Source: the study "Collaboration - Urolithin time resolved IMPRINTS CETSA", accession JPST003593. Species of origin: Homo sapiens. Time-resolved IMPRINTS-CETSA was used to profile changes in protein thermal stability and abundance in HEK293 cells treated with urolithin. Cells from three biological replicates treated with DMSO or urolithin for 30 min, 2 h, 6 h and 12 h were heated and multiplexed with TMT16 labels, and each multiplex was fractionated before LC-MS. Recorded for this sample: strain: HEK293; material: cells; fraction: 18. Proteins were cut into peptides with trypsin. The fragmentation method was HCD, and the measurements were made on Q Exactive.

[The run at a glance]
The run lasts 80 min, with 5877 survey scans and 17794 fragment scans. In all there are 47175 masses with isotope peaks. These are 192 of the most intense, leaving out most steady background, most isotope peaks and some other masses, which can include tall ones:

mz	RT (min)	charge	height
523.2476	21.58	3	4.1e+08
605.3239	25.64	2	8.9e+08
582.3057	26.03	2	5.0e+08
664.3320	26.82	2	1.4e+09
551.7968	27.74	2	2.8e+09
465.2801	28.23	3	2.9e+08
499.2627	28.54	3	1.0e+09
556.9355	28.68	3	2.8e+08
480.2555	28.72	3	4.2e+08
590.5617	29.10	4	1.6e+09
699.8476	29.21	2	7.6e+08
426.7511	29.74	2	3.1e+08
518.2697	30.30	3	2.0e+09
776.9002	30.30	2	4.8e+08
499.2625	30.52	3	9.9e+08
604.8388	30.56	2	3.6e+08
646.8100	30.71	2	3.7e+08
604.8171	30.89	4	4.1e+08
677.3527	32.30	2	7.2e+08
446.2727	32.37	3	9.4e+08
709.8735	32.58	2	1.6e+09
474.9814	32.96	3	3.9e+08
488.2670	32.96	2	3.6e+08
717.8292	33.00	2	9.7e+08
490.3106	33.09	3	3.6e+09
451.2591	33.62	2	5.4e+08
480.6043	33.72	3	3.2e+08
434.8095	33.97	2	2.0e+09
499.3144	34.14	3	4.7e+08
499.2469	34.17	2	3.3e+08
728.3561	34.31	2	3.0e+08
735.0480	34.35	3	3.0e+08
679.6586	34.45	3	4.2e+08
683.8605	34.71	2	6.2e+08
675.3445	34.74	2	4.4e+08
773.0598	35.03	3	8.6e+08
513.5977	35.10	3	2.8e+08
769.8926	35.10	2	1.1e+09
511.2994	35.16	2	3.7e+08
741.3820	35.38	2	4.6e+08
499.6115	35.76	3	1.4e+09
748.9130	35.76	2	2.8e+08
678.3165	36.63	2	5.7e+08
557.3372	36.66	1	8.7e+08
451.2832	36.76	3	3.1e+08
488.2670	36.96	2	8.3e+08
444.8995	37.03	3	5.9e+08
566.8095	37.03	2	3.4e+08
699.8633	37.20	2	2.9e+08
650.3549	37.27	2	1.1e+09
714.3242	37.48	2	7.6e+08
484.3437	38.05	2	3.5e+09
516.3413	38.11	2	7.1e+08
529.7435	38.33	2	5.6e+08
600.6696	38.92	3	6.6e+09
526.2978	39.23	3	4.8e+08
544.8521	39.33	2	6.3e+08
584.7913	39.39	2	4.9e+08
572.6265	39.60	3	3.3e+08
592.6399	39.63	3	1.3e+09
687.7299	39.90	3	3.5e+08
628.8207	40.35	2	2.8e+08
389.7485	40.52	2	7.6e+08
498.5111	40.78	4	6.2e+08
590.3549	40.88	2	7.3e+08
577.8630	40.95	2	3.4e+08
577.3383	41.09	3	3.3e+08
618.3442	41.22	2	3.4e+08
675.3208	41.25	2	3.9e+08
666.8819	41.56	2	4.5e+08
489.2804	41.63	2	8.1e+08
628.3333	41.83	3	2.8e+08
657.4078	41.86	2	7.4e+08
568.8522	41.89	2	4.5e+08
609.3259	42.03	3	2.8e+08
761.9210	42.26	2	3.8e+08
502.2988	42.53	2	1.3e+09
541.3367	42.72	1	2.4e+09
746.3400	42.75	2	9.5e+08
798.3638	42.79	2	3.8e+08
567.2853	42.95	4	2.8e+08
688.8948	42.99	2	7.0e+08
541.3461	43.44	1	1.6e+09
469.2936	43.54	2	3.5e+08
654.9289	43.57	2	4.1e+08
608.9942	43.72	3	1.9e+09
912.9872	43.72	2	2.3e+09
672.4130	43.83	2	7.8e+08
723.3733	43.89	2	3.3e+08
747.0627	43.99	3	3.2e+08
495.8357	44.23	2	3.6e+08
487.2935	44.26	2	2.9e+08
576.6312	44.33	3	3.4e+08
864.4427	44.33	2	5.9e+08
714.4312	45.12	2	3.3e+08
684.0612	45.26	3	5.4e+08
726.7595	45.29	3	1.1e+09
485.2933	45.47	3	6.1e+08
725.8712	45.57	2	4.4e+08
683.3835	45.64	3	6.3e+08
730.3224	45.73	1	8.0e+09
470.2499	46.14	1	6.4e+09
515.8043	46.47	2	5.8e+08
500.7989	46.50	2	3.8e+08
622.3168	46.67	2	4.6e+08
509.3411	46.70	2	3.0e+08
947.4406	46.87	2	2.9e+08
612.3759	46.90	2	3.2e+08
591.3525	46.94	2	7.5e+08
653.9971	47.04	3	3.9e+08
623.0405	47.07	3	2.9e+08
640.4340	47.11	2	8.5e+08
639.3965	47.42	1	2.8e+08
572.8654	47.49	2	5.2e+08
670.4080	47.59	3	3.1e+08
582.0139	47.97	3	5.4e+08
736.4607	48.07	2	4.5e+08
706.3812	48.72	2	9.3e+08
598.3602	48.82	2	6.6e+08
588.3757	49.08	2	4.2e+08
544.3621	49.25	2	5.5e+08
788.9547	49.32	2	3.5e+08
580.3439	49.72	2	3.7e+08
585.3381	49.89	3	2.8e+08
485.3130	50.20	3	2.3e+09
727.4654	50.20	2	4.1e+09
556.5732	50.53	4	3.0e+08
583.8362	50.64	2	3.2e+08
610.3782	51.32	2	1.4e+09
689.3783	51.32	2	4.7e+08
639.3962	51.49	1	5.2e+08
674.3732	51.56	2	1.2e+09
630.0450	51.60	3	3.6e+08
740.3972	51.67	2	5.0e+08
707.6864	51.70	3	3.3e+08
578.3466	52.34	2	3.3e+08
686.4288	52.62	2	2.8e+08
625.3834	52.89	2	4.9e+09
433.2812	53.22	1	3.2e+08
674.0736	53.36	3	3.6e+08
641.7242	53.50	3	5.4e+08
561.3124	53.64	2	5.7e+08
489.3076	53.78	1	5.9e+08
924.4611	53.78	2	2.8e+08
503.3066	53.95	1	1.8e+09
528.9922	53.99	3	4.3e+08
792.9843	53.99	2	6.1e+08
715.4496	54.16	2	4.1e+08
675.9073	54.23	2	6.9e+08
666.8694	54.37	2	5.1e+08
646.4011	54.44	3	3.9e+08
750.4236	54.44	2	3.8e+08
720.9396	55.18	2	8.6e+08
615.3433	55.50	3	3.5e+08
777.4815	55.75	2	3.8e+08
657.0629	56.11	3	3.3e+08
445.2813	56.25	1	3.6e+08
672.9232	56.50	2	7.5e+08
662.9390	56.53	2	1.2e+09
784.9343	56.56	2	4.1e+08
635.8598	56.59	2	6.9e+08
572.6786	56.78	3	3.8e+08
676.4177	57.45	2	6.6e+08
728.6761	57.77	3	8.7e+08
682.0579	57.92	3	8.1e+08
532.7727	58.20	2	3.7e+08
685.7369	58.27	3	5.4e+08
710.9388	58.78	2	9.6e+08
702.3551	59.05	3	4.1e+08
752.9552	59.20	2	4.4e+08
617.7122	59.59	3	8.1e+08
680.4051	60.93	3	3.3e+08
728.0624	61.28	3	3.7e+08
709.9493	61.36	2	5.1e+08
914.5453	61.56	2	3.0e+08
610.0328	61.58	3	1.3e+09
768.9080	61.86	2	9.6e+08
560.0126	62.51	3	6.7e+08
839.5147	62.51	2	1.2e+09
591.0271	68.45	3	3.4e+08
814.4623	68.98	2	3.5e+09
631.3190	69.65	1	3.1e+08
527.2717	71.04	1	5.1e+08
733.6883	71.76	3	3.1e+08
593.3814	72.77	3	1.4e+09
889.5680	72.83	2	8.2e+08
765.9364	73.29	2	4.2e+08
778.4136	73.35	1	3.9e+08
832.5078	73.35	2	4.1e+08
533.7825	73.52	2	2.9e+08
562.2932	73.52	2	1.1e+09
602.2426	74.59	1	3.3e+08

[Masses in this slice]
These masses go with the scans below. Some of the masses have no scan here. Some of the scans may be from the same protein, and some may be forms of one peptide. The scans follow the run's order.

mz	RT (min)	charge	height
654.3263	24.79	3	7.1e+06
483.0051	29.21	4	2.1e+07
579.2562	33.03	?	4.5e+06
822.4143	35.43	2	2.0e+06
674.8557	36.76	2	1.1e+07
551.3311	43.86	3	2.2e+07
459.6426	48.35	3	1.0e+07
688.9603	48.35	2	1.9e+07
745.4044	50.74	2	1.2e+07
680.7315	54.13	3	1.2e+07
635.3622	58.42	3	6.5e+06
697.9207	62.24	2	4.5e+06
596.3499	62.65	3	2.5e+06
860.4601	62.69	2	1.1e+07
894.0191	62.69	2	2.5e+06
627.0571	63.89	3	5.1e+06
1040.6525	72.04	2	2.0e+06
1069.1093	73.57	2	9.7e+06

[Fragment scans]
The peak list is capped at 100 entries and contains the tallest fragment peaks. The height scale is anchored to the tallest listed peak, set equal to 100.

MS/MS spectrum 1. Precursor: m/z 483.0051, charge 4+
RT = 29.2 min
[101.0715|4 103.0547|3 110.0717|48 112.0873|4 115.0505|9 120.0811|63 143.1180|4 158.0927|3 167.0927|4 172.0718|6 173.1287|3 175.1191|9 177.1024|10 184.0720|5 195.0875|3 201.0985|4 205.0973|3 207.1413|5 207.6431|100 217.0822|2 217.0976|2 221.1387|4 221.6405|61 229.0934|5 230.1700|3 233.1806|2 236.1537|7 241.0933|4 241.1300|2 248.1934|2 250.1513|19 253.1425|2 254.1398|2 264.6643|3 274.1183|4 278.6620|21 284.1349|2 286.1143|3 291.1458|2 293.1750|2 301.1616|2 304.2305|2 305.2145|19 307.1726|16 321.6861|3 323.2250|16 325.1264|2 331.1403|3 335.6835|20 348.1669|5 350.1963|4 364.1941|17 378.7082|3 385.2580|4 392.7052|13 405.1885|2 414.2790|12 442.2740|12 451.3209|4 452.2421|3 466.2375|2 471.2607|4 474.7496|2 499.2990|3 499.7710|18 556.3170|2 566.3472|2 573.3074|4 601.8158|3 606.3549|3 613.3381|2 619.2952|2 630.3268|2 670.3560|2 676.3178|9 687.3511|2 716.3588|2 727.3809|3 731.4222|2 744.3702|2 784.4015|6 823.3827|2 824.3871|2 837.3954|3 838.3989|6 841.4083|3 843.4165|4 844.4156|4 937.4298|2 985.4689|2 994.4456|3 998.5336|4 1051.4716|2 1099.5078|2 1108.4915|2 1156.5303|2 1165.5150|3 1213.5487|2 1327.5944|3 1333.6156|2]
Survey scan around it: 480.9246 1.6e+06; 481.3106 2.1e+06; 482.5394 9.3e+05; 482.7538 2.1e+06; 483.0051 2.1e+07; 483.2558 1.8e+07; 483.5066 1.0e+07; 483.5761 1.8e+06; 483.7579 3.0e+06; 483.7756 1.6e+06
Candidate peptides: no reliable match

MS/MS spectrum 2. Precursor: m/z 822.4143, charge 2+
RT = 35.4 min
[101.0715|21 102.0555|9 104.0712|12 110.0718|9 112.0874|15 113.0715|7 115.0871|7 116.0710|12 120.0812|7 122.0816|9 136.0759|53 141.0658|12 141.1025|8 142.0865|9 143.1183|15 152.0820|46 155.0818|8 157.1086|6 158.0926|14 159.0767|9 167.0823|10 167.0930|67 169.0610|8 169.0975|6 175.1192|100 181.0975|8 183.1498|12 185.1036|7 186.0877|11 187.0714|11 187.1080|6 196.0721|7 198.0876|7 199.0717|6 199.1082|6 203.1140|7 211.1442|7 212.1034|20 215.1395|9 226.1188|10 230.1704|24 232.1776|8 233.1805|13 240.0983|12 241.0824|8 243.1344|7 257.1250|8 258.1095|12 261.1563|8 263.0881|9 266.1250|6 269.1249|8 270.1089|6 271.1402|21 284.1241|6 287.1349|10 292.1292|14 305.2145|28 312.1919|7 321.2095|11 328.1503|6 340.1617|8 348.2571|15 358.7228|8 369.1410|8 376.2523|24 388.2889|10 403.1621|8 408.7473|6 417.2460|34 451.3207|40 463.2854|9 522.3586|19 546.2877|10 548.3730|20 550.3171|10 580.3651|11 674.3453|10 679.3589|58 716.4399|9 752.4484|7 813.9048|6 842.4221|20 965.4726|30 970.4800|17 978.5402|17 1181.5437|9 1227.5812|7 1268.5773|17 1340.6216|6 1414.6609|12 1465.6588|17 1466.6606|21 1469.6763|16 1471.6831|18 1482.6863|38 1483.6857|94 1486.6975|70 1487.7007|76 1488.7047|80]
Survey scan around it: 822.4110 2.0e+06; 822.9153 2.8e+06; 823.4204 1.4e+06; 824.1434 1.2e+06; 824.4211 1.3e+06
Candidate peptides:
1. [TMTpro]-ASSEYQQELER - 0.99
Peaks accounted for: y1 = 175.1192 | b4 = 679.3589 | Y immonium = 136.0759 | y3 = 417.2460 | y7 = 965.4726 | intact tag = 305.2145 | b1 = 376.2523 | Q immonium = 101.0715 | b5 = 842.4221 | y10 = 1268.5773 | b6 = 970.4800 | R-NH3 immonium = 112.0874 | a1 = 348.2571 | y1-NH3 = 158.0926 | y4 = 546.2877 | b3 = 550.3171 | y5 = 674.3453 | y2-NH3 = 287.1349 | b2 = 463.2854 | E immonium = 102.0555 | y9 = 1181.5437 | b8 = 1227.5812 | p-NH3 2+ = 813.9048 | y1-H2O = 157.1086

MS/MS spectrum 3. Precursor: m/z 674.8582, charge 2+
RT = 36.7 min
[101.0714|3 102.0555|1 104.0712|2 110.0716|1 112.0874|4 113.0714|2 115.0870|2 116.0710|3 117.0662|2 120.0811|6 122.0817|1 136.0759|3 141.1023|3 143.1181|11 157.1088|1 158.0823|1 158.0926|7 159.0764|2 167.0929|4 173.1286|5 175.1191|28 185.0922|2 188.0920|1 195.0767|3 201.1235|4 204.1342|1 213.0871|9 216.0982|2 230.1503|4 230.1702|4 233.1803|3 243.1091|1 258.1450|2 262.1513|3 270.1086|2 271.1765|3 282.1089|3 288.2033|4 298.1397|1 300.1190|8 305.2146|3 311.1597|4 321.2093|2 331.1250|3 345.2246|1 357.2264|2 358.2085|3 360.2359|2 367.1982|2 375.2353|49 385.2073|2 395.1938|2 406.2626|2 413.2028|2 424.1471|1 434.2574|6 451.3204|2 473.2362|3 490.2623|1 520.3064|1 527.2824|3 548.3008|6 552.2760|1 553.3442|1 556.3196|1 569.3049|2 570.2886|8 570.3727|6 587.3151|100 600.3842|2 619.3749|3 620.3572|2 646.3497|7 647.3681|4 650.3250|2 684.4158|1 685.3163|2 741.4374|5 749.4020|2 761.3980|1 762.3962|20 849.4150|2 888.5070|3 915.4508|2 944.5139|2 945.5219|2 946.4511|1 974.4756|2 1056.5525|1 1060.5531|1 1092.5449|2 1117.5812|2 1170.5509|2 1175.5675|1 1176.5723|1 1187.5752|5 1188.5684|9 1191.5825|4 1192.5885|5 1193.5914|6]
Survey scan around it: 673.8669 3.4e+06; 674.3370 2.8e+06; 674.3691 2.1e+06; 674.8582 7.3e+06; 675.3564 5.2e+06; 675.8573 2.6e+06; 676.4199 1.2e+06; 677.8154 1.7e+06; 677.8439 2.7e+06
Candidate peptides:
1. [TMTpro]-ENVDPDSLR - 0.99
Peaks accounted for: y5 = 587.3151 | y3 = 375.2353 | y1 = 175.1191 | b4 = 762.3962 | internal DP = 213.0871 | internal PDS = 300.1190 | y5-NH3 = 570.2886 | y1-NH3 = 158.0926 | b2 = 548.3008 | b1 = 434.2574 | internal SL-CO = 173.1286 | b3 = 647.3681 | R-NH3 immonium = 112.0874 | internal SL = 201.1235 | y2 = 288.2033 | internal PDS-H2O = 282.1089 | y2-NH3 = 271.1765 | y4-NH3 = 473.2362 | intact tag = 305.2146 | y3-NH3 = 358.2085 | a3 = 619.3749 | internal DP-CO = 185.0922 | y5-H2O = 569.3049 | internal PDSL = 413.2028 | b6 = 974.4756 | y8 = 915.4508 | y6-NH3 = 685.3163 | y3-H2O = 357.2264 | a1 = 406.2626 | E immonium = 102.0555 | a2 = 520.3064 | y1-H2O = 157.1088 | y4 = 490.2623

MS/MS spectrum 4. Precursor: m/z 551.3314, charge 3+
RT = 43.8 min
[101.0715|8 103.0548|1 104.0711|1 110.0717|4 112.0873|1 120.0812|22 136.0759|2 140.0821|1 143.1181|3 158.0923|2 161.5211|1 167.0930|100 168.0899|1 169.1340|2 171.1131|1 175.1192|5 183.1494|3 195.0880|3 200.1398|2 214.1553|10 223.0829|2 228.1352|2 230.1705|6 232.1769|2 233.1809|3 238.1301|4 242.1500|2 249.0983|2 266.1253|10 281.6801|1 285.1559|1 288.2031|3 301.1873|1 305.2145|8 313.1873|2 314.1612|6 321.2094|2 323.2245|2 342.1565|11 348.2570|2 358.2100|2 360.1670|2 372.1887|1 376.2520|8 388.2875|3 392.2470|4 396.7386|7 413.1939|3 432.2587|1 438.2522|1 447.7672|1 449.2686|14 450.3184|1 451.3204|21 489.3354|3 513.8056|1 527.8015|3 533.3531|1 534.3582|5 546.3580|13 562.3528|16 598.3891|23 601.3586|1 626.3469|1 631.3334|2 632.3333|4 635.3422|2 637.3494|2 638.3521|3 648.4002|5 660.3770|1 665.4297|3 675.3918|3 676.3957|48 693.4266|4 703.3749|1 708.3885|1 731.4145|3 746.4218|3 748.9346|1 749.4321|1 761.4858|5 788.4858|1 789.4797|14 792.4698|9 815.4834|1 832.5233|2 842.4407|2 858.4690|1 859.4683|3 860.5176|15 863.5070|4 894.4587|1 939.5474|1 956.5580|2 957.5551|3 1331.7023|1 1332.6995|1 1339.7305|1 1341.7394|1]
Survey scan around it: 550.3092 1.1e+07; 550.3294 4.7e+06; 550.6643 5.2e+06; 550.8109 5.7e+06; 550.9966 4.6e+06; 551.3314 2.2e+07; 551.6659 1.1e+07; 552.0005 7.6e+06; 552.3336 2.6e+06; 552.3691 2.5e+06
Candidate peptides:
1. [TMTpro]-SGLNIAH[Carbamidomethyl]FK[TMTpro] - 0.90
Peaks accounted for: b4 = 676.3957 | y2 = 598.3891 | F immonium = 120.0812 | y1 = 451.3204 | b3 = 562.3528 | b6 = 860.5176 | b5 = 789.4797 | b2 = 449.2686 | y3 = 792.4698 | intact tag = 305.2145 | y3 2+ = 396.7386 | a3 = 534.3582 | a4 = 648.4002 | a5 = 761.4858 | b1 = 392.2470 | H immonium = 110.0717 | y4 = 863.5070 | b7 2+ = 527.8015 | internal AH[Carbamidomethyl]F = 413.1939 | a6 = 832.5233 | internal GLN = 285.1559 | y4 2+ = 432.2587

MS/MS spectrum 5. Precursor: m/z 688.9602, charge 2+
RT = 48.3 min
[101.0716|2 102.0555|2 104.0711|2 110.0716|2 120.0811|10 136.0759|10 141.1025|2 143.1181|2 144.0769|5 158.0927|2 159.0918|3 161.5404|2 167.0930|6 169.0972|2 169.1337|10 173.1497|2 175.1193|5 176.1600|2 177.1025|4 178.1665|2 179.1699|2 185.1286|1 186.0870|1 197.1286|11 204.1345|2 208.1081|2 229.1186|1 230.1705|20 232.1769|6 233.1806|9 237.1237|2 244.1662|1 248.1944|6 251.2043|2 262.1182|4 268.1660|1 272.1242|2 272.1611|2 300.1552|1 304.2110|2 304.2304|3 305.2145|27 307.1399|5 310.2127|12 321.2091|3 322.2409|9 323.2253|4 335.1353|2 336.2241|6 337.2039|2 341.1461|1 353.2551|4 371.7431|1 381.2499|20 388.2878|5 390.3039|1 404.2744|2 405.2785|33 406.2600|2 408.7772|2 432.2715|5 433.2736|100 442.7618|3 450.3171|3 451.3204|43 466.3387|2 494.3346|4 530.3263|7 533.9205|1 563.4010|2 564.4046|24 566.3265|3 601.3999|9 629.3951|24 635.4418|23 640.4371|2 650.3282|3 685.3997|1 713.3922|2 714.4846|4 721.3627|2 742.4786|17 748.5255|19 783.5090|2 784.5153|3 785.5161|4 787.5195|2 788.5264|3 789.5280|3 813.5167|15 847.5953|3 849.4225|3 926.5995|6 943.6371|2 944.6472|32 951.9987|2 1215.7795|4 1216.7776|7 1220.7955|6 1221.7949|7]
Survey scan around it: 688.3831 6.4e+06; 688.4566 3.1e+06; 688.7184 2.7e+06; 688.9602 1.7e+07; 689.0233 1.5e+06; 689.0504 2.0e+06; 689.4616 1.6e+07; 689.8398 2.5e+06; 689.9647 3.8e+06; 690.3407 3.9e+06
Candidate peptides:
1. [TMTpro]-QPVLAIK[TMTpro] - 0.99
Peaks accounted for: b1 = 433.2736 | y1 = 451.3204 | a1 = 405.2785 | y6 = 944.6472 | intact tag = 305.2145 | y2 = 564.4046 | b3 = 629.3951 | y3 = 635.4418 | internal PVLA = 381.2499 | y4 = 748.5255 | b4 = 742.4786 | b5 = 813.5167 | internal PVL = 310.2127 | internal PV = 197.1286 | internal PV-CO = 169.1337 | a3 = 601.3999 | b2 = 530.3263 | b6 = 926.5995 | internal PVLAI = 494.3346 | a5 = 785.5161 | a4 = 714.4846 | y5 = 847.5953 | Q immonium = 101.0716 | internal LA = 185.1286

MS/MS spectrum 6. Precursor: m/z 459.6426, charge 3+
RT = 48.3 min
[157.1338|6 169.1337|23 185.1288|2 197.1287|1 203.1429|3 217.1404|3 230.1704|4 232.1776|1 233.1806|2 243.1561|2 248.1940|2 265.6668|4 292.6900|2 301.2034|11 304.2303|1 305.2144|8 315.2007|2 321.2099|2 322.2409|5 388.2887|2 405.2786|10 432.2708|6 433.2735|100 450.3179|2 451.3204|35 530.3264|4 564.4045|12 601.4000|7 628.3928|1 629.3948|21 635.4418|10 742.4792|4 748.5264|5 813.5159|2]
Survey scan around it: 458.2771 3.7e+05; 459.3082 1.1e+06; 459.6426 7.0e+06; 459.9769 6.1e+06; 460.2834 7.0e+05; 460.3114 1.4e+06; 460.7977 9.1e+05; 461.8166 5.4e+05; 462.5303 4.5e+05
The same neutral mass as scan 5, at another charge and at about the same time. Shared peaks include that scan's b2, b3, b4, b5, y1, y2, y3 and y4.
Candidate peptides:
1. [TMTpro]-QPVLAIK[TMTpro] - 0.99
Peaks accounted for: b1 = 433.2735 | y1 = 451.3204 | internal PV-CO = 169.1337 | b3 = 629.3948 | y2 = 564.4045 | y3 = 635.4418 | a1 = 405.2786 | intact tag = 305.2144 | a3 = 601.4000 | internal LA-CO = 157.1338 | y4 = 748.5264 | b4 = 742.4792 | b2 = 530.3264 | internal LA = 185.1288 | b5 = 813.5159 | internal PV = 197.1287

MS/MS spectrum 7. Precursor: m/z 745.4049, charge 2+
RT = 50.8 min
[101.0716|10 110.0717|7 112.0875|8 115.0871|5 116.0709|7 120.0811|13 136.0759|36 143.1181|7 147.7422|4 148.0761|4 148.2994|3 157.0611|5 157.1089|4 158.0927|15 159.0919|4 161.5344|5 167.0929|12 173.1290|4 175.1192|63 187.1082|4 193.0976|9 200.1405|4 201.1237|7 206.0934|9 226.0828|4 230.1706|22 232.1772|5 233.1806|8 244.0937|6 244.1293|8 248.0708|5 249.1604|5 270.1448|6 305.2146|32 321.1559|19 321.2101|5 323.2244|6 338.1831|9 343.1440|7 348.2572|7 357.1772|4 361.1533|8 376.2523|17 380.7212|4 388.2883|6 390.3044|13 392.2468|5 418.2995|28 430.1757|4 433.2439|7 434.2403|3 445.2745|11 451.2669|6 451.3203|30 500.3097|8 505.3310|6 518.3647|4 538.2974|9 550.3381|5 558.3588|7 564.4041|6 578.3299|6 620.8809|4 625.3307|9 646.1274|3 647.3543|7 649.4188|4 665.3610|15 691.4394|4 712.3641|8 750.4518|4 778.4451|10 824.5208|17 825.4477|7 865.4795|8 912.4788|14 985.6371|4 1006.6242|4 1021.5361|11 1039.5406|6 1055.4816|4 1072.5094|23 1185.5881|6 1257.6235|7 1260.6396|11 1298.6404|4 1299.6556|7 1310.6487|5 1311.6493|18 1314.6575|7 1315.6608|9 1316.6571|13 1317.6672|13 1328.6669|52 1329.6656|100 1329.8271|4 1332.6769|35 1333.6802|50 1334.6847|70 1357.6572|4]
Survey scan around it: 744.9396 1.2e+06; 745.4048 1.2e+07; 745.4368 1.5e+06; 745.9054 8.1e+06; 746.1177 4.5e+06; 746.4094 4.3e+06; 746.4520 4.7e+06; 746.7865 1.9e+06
Candidate peptides:
1. [TMTpro]-LC[Carbamidomethyl]SLSSSLYR - 0.99
Peaks accounted for: y1 = 175.1192 | Y immonium = 136.0759 | intact tag = 305.2146 | b1 = 418.2995 | y9 = 1072.5094 | y2-NH3 = 321.1559 | b3 = 665.3610 | y1-NH3 = 158.0927 | y8 = 912.4788 | a1 = 390.3044 | b7-H2O = 1021.5361 | b4 = 778.4451 | y4 = 538.2974 | y2 = 338.1831 | y5 = 625.3307 | internal C[Carbamidomethyl]SL = 361.1533 | b5 = 865.4795 | y6 = 712.3641 | R-NH3 immonium = 112.0875 | y7 = 825.4477 | b3-H2O = 647.3543 | internal C[Carbamidomethyl]SL-H2O = 343.1440 | b7 = 1039.5406 | b2 = 578.3299 | y3 = 451.2669 | a2 = 550.3381 | a4 = 750.4518 | y1-H2O = 157.1089 | y9-NH3 = 1055.4816 | y3-NH3 = 434.2403

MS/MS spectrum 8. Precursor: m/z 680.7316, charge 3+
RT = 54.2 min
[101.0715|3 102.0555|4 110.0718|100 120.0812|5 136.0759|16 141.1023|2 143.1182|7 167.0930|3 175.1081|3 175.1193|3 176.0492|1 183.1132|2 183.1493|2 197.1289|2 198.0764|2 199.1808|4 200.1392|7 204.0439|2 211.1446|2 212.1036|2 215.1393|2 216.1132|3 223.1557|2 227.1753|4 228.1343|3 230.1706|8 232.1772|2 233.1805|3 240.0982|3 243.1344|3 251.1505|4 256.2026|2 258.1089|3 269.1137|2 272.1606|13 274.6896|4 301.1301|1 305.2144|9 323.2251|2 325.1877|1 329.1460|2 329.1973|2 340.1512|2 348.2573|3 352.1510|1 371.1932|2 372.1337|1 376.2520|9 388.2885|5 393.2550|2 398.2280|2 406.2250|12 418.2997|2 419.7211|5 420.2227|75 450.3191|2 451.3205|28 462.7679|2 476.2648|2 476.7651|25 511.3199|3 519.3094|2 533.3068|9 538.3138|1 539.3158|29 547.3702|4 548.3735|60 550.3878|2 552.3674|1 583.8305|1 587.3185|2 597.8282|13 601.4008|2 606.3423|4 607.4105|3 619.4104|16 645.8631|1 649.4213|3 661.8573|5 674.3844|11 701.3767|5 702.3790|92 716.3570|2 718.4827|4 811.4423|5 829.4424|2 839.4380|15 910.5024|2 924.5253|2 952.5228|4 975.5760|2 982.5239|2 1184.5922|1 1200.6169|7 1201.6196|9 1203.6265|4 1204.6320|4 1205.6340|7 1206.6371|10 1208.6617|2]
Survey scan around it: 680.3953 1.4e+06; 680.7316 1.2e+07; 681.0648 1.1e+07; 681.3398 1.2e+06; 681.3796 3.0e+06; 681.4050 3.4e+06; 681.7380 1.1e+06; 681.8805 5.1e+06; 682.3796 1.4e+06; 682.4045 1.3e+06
Candidate peptides:
1. [TMTpro]-AYYHLLEQVAPK[TMTpro] - 0.99
Peaks accounted for: H immonium = 110.0718 | b3 = 702.3790 | b4 2+ = 420.2227 | y2 = 548.3735 | b2 = 539.3158 | y1 = 451.3205 | b5 2+ = 476.7651 | Y immonium = 136.0759 | y3 = 619.4104 | b4 = 839.4380 | b7 2+ = 597.8282 | a3 = 674.3844 | b1 = 376.2520 | intact tag = 305.2144 | b6 2+ = 533.3068 | internal QV-CO = 200.1392 | a4 = 811.4423 | b8 2+ = 661.8573 | y2 2+ = 274.6896 | internal HL = 251.1505 | y4 = 718.4827 | E immonium = 102.0555 | internal LL = 227.1753 | internal LL-CO = 199.1808 | b5 = 952.5228 | internal EQ = 258.1089 | Q immonium = 101.0715 | internal QV = 228.1343 | internal LE = 243.1344 | internal EQ-H2O = 240.0982 | a1 = 348.2573 | a2 = 511.3199 | internal LE-CO = 215.1393 | y3-H2O = 601.4008 | internal LEQ = 371.1932 | internal HL-CO = 223.1557 | a5 = 924.5253 | y6 = 975.5760 | internal YH = 301.1301

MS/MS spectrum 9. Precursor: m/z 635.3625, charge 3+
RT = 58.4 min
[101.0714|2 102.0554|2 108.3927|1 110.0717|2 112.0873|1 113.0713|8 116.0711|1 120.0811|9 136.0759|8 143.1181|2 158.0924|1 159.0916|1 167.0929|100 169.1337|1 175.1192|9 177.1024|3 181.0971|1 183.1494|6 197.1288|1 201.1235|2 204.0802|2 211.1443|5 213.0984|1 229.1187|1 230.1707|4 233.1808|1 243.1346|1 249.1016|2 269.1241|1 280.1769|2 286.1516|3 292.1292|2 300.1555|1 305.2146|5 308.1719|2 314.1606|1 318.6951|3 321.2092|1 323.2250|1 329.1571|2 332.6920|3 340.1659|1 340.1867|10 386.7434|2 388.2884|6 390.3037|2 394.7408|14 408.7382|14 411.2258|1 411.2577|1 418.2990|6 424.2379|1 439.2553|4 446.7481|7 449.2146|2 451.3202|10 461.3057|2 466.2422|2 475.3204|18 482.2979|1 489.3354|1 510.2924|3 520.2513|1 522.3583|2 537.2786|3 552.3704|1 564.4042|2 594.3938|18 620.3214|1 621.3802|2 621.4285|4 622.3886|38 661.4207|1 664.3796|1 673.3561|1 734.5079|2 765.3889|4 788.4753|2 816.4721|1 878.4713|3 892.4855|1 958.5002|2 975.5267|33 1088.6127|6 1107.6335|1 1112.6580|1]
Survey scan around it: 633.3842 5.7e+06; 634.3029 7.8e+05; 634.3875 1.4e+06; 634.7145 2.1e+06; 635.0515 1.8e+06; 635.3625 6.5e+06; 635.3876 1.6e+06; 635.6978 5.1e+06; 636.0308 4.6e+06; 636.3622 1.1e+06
Candidate peptides:
1. [TMTpro]-LGFH[Carbamidomethyl]LPLEVAYQR - 0.90
Peaks accounted for: b3 = 622.3886 | y8 = 975.5267 | a3 = 594.3938 | b2 = 475.3204 | b4 2+ = 408.7382 | internal PLE = 340.1867 | F immonium = 120.0811 | y1 = 175.1192 | Y immonium = 136.0759 | internal LP-CO = 183.1494 | b1 = 418.2990 | y9 = 1088.6127 | intact tag = 305.2146 | internal LP = 211.1443 | internal PLEV = 439.2553 | y6 = 765.3889 | y7 = 878.4713 | internal PLEVA = 510.2924 | y4 = 537.2786 | y2-NH3 = 286.1516 | y8-NH3 = 958.5002 | E immonium = 102.0554 | a1 = 390.3037 | internal H[Carbamidomethyl]L = 308.1719 | y3 = 466.2422 | y3-NH3 = 449.2146 | a4 = 788.4753 | H immonium = 110.0717 | internal YQ = 292.1292 | internal H[Carbamidomethyl]L-CO = 280.1769 | internal EV-CO = 201.1235 | Q immonium = 101.0714 | y1-NH3 = 158.0924 | b4 = 816.4721 | R-NH3 immonium = 112.0873 | internal LE = 243.1346 | internal PLEVAY = 673.3561 | internal EVA = 300.1555 | internal EV = 229.1187 | y4-NH3 = 520.2513

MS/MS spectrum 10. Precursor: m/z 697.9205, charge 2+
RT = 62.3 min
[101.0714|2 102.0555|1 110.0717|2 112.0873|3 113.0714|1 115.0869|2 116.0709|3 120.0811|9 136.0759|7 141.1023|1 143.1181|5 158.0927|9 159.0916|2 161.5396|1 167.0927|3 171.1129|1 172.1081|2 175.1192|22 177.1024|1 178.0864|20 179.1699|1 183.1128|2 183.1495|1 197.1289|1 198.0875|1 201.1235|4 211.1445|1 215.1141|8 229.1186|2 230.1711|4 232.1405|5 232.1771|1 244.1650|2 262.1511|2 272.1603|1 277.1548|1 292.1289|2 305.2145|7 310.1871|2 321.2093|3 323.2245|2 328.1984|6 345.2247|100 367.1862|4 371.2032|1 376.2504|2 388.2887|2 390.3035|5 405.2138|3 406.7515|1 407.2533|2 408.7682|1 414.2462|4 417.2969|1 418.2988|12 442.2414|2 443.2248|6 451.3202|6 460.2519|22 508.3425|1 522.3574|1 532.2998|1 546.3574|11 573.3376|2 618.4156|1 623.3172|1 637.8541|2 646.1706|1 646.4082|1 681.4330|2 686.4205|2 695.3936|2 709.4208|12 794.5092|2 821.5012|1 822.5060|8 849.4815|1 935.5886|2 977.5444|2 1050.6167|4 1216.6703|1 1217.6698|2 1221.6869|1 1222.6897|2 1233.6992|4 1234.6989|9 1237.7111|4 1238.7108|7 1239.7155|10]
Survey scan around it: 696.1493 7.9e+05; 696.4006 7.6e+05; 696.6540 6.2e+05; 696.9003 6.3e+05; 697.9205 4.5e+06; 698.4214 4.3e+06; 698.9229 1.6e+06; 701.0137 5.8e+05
Candidate peptides:
1. [TMTpro]-LQYLIDLGR - 0.99
Peaks accounted for: y3 = 345.2247 | y1 = 175.1192 | y4 = 460.2519 | b3 = 709.4208 | b1 = 418.2988 | b2 = 546.3574 | y1-NH3 = 158.0927 | y2-NH3 = 215.1141 | b4 = 822.5060 | Y immonium = 136.0759 | intact tag = 305.2145 | y4-NH3 = 443.2248 | y3-NH3 = 328.1984 | a1 = 390.3035 | y2 = 232.1405 | internal LG-CO = 143.1181 | b6 = 1050.6167 | internal ID-CO = 201.1235 | R-NH3 immonium = 112.0873 | internal QYL = 405.2138 | y4-H2O = 442.2414 | a3 = 681.4330 | a4 = 794.5092 | y5 = 573.3376 | Q immonium = 101.0714 | internal QY = 292.1289 | internal ID = 229.1186 | y8 = 977.5444 | b5 = 935.5886 | y6 = 686.4205 | y7 = 849.4815 | internal LG = 171.1129 | internal YL = 277.1548

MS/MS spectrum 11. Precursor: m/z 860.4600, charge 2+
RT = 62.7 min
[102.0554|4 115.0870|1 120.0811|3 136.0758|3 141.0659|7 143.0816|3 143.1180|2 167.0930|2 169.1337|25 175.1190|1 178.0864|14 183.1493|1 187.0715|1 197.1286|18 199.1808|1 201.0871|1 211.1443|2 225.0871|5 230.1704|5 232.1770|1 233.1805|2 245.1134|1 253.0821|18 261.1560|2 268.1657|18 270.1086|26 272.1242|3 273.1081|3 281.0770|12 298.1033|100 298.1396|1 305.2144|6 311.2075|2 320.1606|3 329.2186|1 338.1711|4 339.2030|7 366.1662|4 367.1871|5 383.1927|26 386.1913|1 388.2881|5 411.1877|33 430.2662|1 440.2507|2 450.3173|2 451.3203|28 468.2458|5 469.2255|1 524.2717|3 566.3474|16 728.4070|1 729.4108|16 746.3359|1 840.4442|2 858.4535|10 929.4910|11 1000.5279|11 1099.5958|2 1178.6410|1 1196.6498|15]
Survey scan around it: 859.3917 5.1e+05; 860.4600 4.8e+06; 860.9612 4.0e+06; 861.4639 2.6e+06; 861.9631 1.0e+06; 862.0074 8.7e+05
Candidate peptides: unknown

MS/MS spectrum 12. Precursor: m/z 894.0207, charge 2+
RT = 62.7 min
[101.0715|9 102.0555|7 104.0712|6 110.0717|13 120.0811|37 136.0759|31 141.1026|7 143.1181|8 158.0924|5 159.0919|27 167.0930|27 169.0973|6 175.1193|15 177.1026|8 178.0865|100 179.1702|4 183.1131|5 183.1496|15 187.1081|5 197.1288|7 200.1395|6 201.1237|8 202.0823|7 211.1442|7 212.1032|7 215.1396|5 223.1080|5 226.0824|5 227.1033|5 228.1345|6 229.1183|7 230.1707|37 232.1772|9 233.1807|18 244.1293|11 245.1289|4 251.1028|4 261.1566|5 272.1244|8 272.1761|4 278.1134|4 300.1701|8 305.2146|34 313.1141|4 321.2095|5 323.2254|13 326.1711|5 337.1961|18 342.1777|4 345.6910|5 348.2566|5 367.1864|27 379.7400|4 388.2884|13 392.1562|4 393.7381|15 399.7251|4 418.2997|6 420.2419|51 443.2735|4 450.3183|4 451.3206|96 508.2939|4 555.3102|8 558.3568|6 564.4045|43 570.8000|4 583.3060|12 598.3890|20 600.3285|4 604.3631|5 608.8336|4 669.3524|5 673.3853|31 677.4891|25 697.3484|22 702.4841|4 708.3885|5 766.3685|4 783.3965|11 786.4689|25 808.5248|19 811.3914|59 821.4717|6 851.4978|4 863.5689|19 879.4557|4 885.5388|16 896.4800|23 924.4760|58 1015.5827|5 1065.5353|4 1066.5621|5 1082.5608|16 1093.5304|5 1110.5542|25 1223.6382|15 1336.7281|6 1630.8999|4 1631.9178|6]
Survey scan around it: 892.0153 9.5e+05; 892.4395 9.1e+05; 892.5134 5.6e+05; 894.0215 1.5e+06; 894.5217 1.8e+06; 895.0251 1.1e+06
Candidate peptides:
1. [TMTpro]-DYNNLWIIK[TMTpro] - 0.99
Peaks accounted for: y1 = 451.3206 | b4 = 811.3914 | b5 = 924.4760 | b1 = 420.2419 | y2 = 564.4045 | intact tag = 305.2146 | Y immonium = 136.0759 | W immonium = 159.0919 | b6 = 1110.5542 | y3 = 677.4891 | a5 = 896.4800 | b3 = 697.3484 | y4 = 863.5689 | a6 = 1082.5608 | b7 = 1223.6382 | b2 = 583.3060 | a4 = 783.3965 | a2 = 555.3102 | b8 = 1336.7281 | b6-NH3 = 1093.5304 | a3 = 669.3524 | internal NNL = 342.1777 | internal YNN = 392.1562

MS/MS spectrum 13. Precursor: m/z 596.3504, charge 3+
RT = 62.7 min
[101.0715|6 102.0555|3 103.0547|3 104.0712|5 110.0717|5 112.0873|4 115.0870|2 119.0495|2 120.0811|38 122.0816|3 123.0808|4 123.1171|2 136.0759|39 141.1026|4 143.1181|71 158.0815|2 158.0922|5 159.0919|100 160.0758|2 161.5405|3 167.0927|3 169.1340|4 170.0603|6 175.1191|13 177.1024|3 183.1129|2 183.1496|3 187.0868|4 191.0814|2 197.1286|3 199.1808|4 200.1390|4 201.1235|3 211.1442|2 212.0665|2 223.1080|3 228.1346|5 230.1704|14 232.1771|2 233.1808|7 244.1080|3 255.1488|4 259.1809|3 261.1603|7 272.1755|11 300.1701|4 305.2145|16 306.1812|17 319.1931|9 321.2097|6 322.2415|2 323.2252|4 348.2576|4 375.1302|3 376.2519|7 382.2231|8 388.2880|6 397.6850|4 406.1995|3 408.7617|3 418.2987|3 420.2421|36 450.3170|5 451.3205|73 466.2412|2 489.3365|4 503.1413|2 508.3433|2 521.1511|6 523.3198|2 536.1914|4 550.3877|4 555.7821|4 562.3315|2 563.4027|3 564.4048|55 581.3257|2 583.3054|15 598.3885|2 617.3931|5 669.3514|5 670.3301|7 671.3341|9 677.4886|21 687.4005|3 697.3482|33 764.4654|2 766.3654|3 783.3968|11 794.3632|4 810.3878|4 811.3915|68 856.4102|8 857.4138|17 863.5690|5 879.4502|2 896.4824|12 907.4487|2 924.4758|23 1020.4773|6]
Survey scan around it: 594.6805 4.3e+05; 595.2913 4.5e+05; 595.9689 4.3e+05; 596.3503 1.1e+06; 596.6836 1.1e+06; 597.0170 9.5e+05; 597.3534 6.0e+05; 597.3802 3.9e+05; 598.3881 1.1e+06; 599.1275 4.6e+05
Same neutral mass as scan 12, in a different charge state and at about the same time. The peaks in common include scan 12's b2, b3, b4, b5, y1, y2, y3 and y4.
Candidate peptides:
1. [TMTpro]-DYNNLWIIK[TMTpro] - 0.99
Peaks accounted for: W immonium = 159.0919 | y1 = 451.3205 | b4 = 811.3915 | y2 = 564.4048 | Y immonium = 136.0759 | b1 = 420.2421 | b3 = 697.3482 | b5 = 924.4758 | y3 = 677.4886 | intact tag = 305.2145 | b2 = 583.3054 | a5 = 896.4824 | a4 = 783.3968 | internal LW-CO = 272.1755 | a3 = 669.3514 | y4 = 863.5690 | internal NL = 228.1346 | internal NL-CO = 200.1390 | internal LW = 300.1701 | b4-NH3 = 794.3632 | b5-NH3 = 907.4487

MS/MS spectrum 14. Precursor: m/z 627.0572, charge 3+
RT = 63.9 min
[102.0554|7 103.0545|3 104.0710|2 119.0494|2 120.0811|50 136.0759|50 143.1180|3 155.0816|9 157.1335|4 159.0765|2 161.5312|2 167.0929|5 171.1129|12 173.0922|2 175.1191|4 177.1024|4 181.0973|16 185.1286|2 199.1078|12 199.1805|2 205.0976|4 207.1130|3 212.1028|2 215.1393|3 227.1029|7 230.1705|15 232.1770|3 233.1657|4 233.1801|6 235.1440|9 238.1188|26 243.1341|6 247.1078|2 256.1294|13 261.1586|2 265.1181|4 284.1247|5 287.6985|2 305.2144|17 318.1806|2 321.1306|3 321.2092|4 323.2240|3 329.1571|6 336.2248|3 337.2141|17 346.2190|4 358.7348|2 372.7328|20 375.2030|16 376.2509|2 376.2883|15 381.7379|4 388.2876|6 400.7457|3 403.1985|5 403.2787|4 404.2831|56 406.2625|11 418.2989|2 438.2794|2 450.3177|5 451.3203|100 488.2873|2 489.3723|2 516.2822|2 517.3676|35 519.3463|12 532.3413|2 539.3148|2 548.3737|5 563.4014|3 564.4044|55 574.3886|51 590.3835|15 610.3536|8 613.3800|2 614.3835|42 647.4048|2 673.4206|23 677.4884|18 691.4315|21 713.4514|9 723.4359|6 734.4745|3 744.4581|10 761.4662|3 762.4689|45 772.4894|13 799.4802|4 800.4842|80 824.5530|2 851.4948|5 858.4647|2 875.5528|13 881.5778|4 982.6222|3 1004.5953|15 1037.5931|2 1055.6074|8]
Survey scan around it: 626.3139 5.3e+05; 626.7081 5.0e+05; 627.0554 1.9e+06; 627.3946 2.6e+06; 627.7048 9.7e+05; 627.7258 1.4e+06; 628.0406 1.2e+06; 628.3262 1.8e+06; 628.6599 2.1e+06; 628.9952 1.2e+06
Candidate peptides:
1. [TMTpro]-VIGPEPTGFLLK[TMTpro] - 0.99
Peaks accounted for: y1 = 451.3203 | b5 = 800.4842 | b1 = 404.2831 | y2 = 564.4044 | b3 = 574.3886 | F immonium = 120.0811 | b2 = 517.3676 | internal PTG-H2O = 238.1188 | y3 = 677.4884 | intact tag = 305.2144 | internal PT-H2O = 181.0973 | a1 = 376.2883 | internal PTG = 256.1294 | a5 = 772.4894 | internal IG = 171.1129 | internal PT = 199.1078 | internal GP = 155.0816 | b8 = 1055.6074 | internal PE = 227.1029 | E immonium = 102.0554 | internal PTGF = 403.1985 | internal GPE = 284.1247 | y5 = 881.5778 | internal GF-CO = 177.1024 | internal FL-CO = 233.1657 | internal GF = 205.0976 | internal IG-CO = 143.1180 | y6 = 982.6222 | y4 = 824.5530 | internal PTGFL = 516.2822 | a2 = 489.3723 | b8-H2O = 1037.5931 | internal GFL = 318.1806 | internal FL = 261.1586 | internal TG = 159.0765
Another precursor seems to contribute: [TMTpro]-TIATALEYVYK[TMTpro] (3+, m/z 627.37): b2 = 519.3463 | b3 = 590.3835 | y2 = 614.3835 | b4 = 691.4315 | y3 = 713.4514 | b5 = 762.4689 | b6 = 875.5528 | b7 = 1004.5953

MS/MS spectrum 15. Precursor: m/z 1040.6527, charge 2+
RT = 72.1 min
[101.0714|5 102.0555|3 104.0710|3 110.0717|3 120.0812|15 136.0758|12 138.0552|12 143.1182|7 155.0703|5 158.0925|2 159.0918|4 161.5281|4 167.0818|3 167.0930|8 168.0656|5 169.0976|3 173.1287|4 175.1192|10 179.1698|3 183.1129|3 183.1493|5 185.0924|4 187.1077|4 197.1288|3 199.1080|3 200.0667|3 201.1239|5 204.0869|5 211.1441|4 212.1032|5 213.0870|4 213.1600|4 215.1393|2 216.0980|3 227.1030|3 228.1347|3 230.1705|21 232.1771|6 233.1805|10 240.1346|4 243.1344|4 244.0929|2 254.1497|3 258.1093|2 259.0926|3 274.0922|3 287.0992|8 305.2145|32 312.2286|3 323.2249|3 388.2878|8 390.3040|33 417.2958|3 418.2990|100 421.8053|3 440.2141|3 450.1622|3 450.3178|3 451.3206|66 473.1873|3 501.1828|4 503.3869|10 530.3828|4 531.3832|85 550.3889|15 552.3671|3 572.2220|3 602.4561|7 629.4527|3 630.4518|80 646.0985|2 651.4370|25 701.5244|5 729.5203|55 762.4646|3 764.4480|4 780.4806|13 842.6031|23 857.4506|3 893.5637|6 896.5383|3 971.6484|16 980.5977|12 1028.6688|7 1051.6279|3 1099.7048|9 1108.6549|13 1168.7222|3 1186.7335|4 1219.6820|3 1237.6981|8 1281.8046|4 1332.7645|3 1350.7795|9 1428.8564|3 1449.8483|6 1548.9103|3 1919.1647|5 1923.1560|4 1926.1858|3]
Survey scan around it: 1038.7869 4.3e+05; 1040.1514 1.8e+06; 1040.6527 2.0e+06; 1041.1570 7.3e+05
Candidate peptides:
1. [TMTpro]-LIVVLEGASLETVK[TMTpro] isolated at M+1 - 0.99
Peaks accounted for: b1 = 418.2990 | b2 = 531.3832 | b3 = 630.4518 | y1 = 451.3206 | b4 = 729.5203 | a1 = 390.3040 | intact tag = 305.2145 | y3 = 651.4370 | b5 = 842.6031 | b6 = 971.6484 | y2 = 550.3889 | y4 = 780.4806 | y8 = 1108.6549 | y6 = 980.5977 | a2 = 503.3869 | y10 = 1350.7795 | b8 = 1099.7048 | y9 = 1237.6981 | a3 = 602.4561 | b7 = 1028.6688 | y5 = 893.5637 | y11 = 1449.8483 | internal SL = 201.1239 | a4 = 701.5244 | b9 = 1186.7335 | internal IV = 213.1600 | internal SL-CO = 173.1287 | internal LE = 243.1344 | b10-H2O = 1281.8046 | y7 = 1051.6279 | internal GAS = 216.0980 | internal SL-H2O = 183.1129 | y4-H2O = 762.4646 | y9-H2O = 1219.6820 | b11 = 1428.8564 | b9-H2O = 1168.7222 | internal IVV = 312.2286 | E immonium = 102.0555 | y12 = 1548.9103 | y10-H2O = 1332.7645 | internal LE-CO = 215.1393 | internal EGA = 258.1093

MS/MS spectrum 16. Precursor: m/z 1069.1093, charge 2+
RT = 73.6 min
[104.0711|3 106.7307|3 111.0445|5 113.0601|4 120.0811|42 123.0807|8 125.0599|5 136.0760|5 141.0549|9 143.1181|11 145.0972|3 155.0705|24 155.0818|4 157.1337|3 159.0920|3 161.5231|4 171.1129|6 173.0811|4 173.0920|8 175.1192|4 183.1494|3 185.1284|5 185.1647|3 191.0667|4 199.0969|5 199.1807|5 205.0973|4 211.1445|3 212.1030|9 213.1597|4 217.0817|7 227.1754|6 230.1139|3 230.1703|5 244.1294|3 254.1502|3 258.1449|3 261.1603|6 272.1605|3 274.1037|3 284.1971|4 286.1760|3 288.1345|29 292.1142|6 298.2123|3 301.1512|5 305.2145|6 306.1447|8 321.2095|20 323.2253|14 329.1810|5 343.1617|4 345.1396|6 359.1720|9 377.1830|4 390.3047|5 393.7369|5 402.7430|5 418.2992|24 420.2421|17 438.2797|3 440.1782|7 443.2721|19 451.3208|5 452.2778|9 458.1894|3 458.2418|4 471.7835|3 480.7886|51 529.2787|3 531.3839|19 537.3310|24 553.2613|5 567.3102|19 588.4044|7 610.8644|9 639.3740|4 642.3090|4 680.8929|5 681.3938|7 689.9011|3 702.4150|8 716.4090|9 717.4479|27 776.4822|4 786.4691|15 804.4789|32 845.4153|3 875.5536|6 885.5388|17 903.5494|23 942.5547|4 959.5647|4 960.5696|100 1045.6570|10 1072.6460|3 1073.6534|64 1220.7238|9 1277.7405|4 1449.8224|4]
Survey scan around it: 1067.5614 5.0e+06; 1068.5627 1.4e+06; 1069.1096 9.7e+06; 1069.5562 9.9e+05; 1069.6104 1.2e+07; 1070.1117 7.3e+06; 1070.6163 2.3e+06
Candidate peptides:
1. [TMTpro]-LLGESVGIFGTAVILATDG - 0.99
Peaks accounted for: b7 = 960.5696 | b8 = 1073.6534 | F immonium = 120.0811 | b5 = 804.4789 | internal FGT-H2O = 288.1345 | b4 = 717.4479 | b1 = 418.2992 | b6 = 903.5494 | b2 = 531.3839 | b6-H2O = 885.5388 | b5-H2O = 786.4691 | internal LG-CO = 143.1181 | a8 = 1045.6570 | b9 = 1220.7238 | internal GTA-H2O = 212.1030 | internal TA = 173.0920 | internal FGT = 306.1447 | b3 = 588.4044 | internal ES = 217.0817 | internal IL = 227.1754 | internal LG = 171.1129 | intact tag = 305.2145 | a6 = 875.5536 | y4-H2O = 345.1396 | internal IF = 261.1603 | y3 = 292.1142 | a1 = 390.3047 | internal LA = 185.1284 | internal IL-CO = 199.1807 | internal GTAV = 329.1810 | internal FG = 205.0973 | b7-H2O = 942.5547 | internal VI = 213.1597 | internal AVI = 284.1971 | b10 = 1277.7405 | internal FGTA = 377.1830 | internal TA-H2O = 155.0818 | y2 = 191.0667 | a5 = 776.4822 | b12 = 1449.8224 | internal LA-CO = 157.1337 | internal VI-CO = 185.1647 | internal GTA = 230.1139 | internal TAV-H2O = 254.1502 | internal SVG = 244.1294 | internal TAV = 272.1605 | internal TA-CO = 145.0972 | internal LAT = 286.1760 | internal ILA = 298.2123 | y3-H2O = 274.1037

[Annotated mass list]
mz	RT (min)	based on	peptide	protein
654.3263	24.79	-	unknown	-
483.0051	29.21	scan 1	unknown	-
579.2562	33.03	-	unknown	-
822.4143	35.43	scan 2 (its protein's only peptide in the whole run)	[TMTpro]-ASSEYQQELER	ATP5PF (rests on one peptide)
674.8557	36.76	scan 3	[TMTpro]-ENVDPDSLR	SLFN11
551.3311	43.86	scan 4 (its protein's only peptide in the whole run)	[TMTpro]-SGLNIAH[Carbamidomethyl]FK[TMTpro]	CYP51A1 (rests on one peptide)
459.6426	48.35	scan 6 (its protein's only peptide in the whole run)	[TMTpro]-QPVLAIK[TMTpro]	RPA1 (rests on one peptide)
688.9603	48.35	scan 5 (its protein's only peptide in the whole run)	[TMTpro]-QPVLAIK[TMTpro]	RPA1 (rests on one peptide)
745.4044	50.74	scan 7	[TMTpro]-LC[Carbamidomethyl]SLSSSLYR	SLFN11
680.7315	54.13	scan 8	[TMTpro]-AYYHLLEQVAPK[TMTpro]	LCP1
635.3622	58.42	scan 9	[TMTpro]-LGFH[Carbamidomethyl]LPLEVAYQR	PLEC
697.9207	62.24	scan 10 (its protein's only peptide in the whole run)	[TMTpro]-LQYLIDLGR	MRPL15 (rests on one peptide)
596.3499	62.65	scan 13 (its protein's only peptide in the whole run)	[TMTpro]-DYNNLWIIK[TMTpro]	POMT2 (rests on one peptide)
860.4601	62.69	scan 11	unknown	-
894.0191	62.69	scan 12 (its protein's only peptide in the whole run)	[TMTpro]-DYNNLWIIK[TMTpro]	POMT2 (rests on one peptide)
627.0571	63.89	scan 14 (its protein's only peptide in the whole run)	[TMTpro]-VIGPEPTGFLLK[TMTpro]	ZDHHC13 (rests on one peptide)
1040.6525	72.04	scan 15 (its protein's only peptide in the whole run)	[TMTpro]-LIVVLEGASLETVK[TMTpro] isolated at M+1	EMG1 (rests on one peptide)
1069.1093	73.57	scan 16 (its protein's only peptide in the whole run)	[TMTpro]-LLGESVGIFGTAVILATDG	TMEM101 (rests on one peptide)

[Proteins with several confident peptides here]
- Scans 3 and 7: 2 peptides of Schlafen family member 11 (SLFN11, Q7Z7L1). These scans cover residues 125-134 and 263-271 of its 901 residues.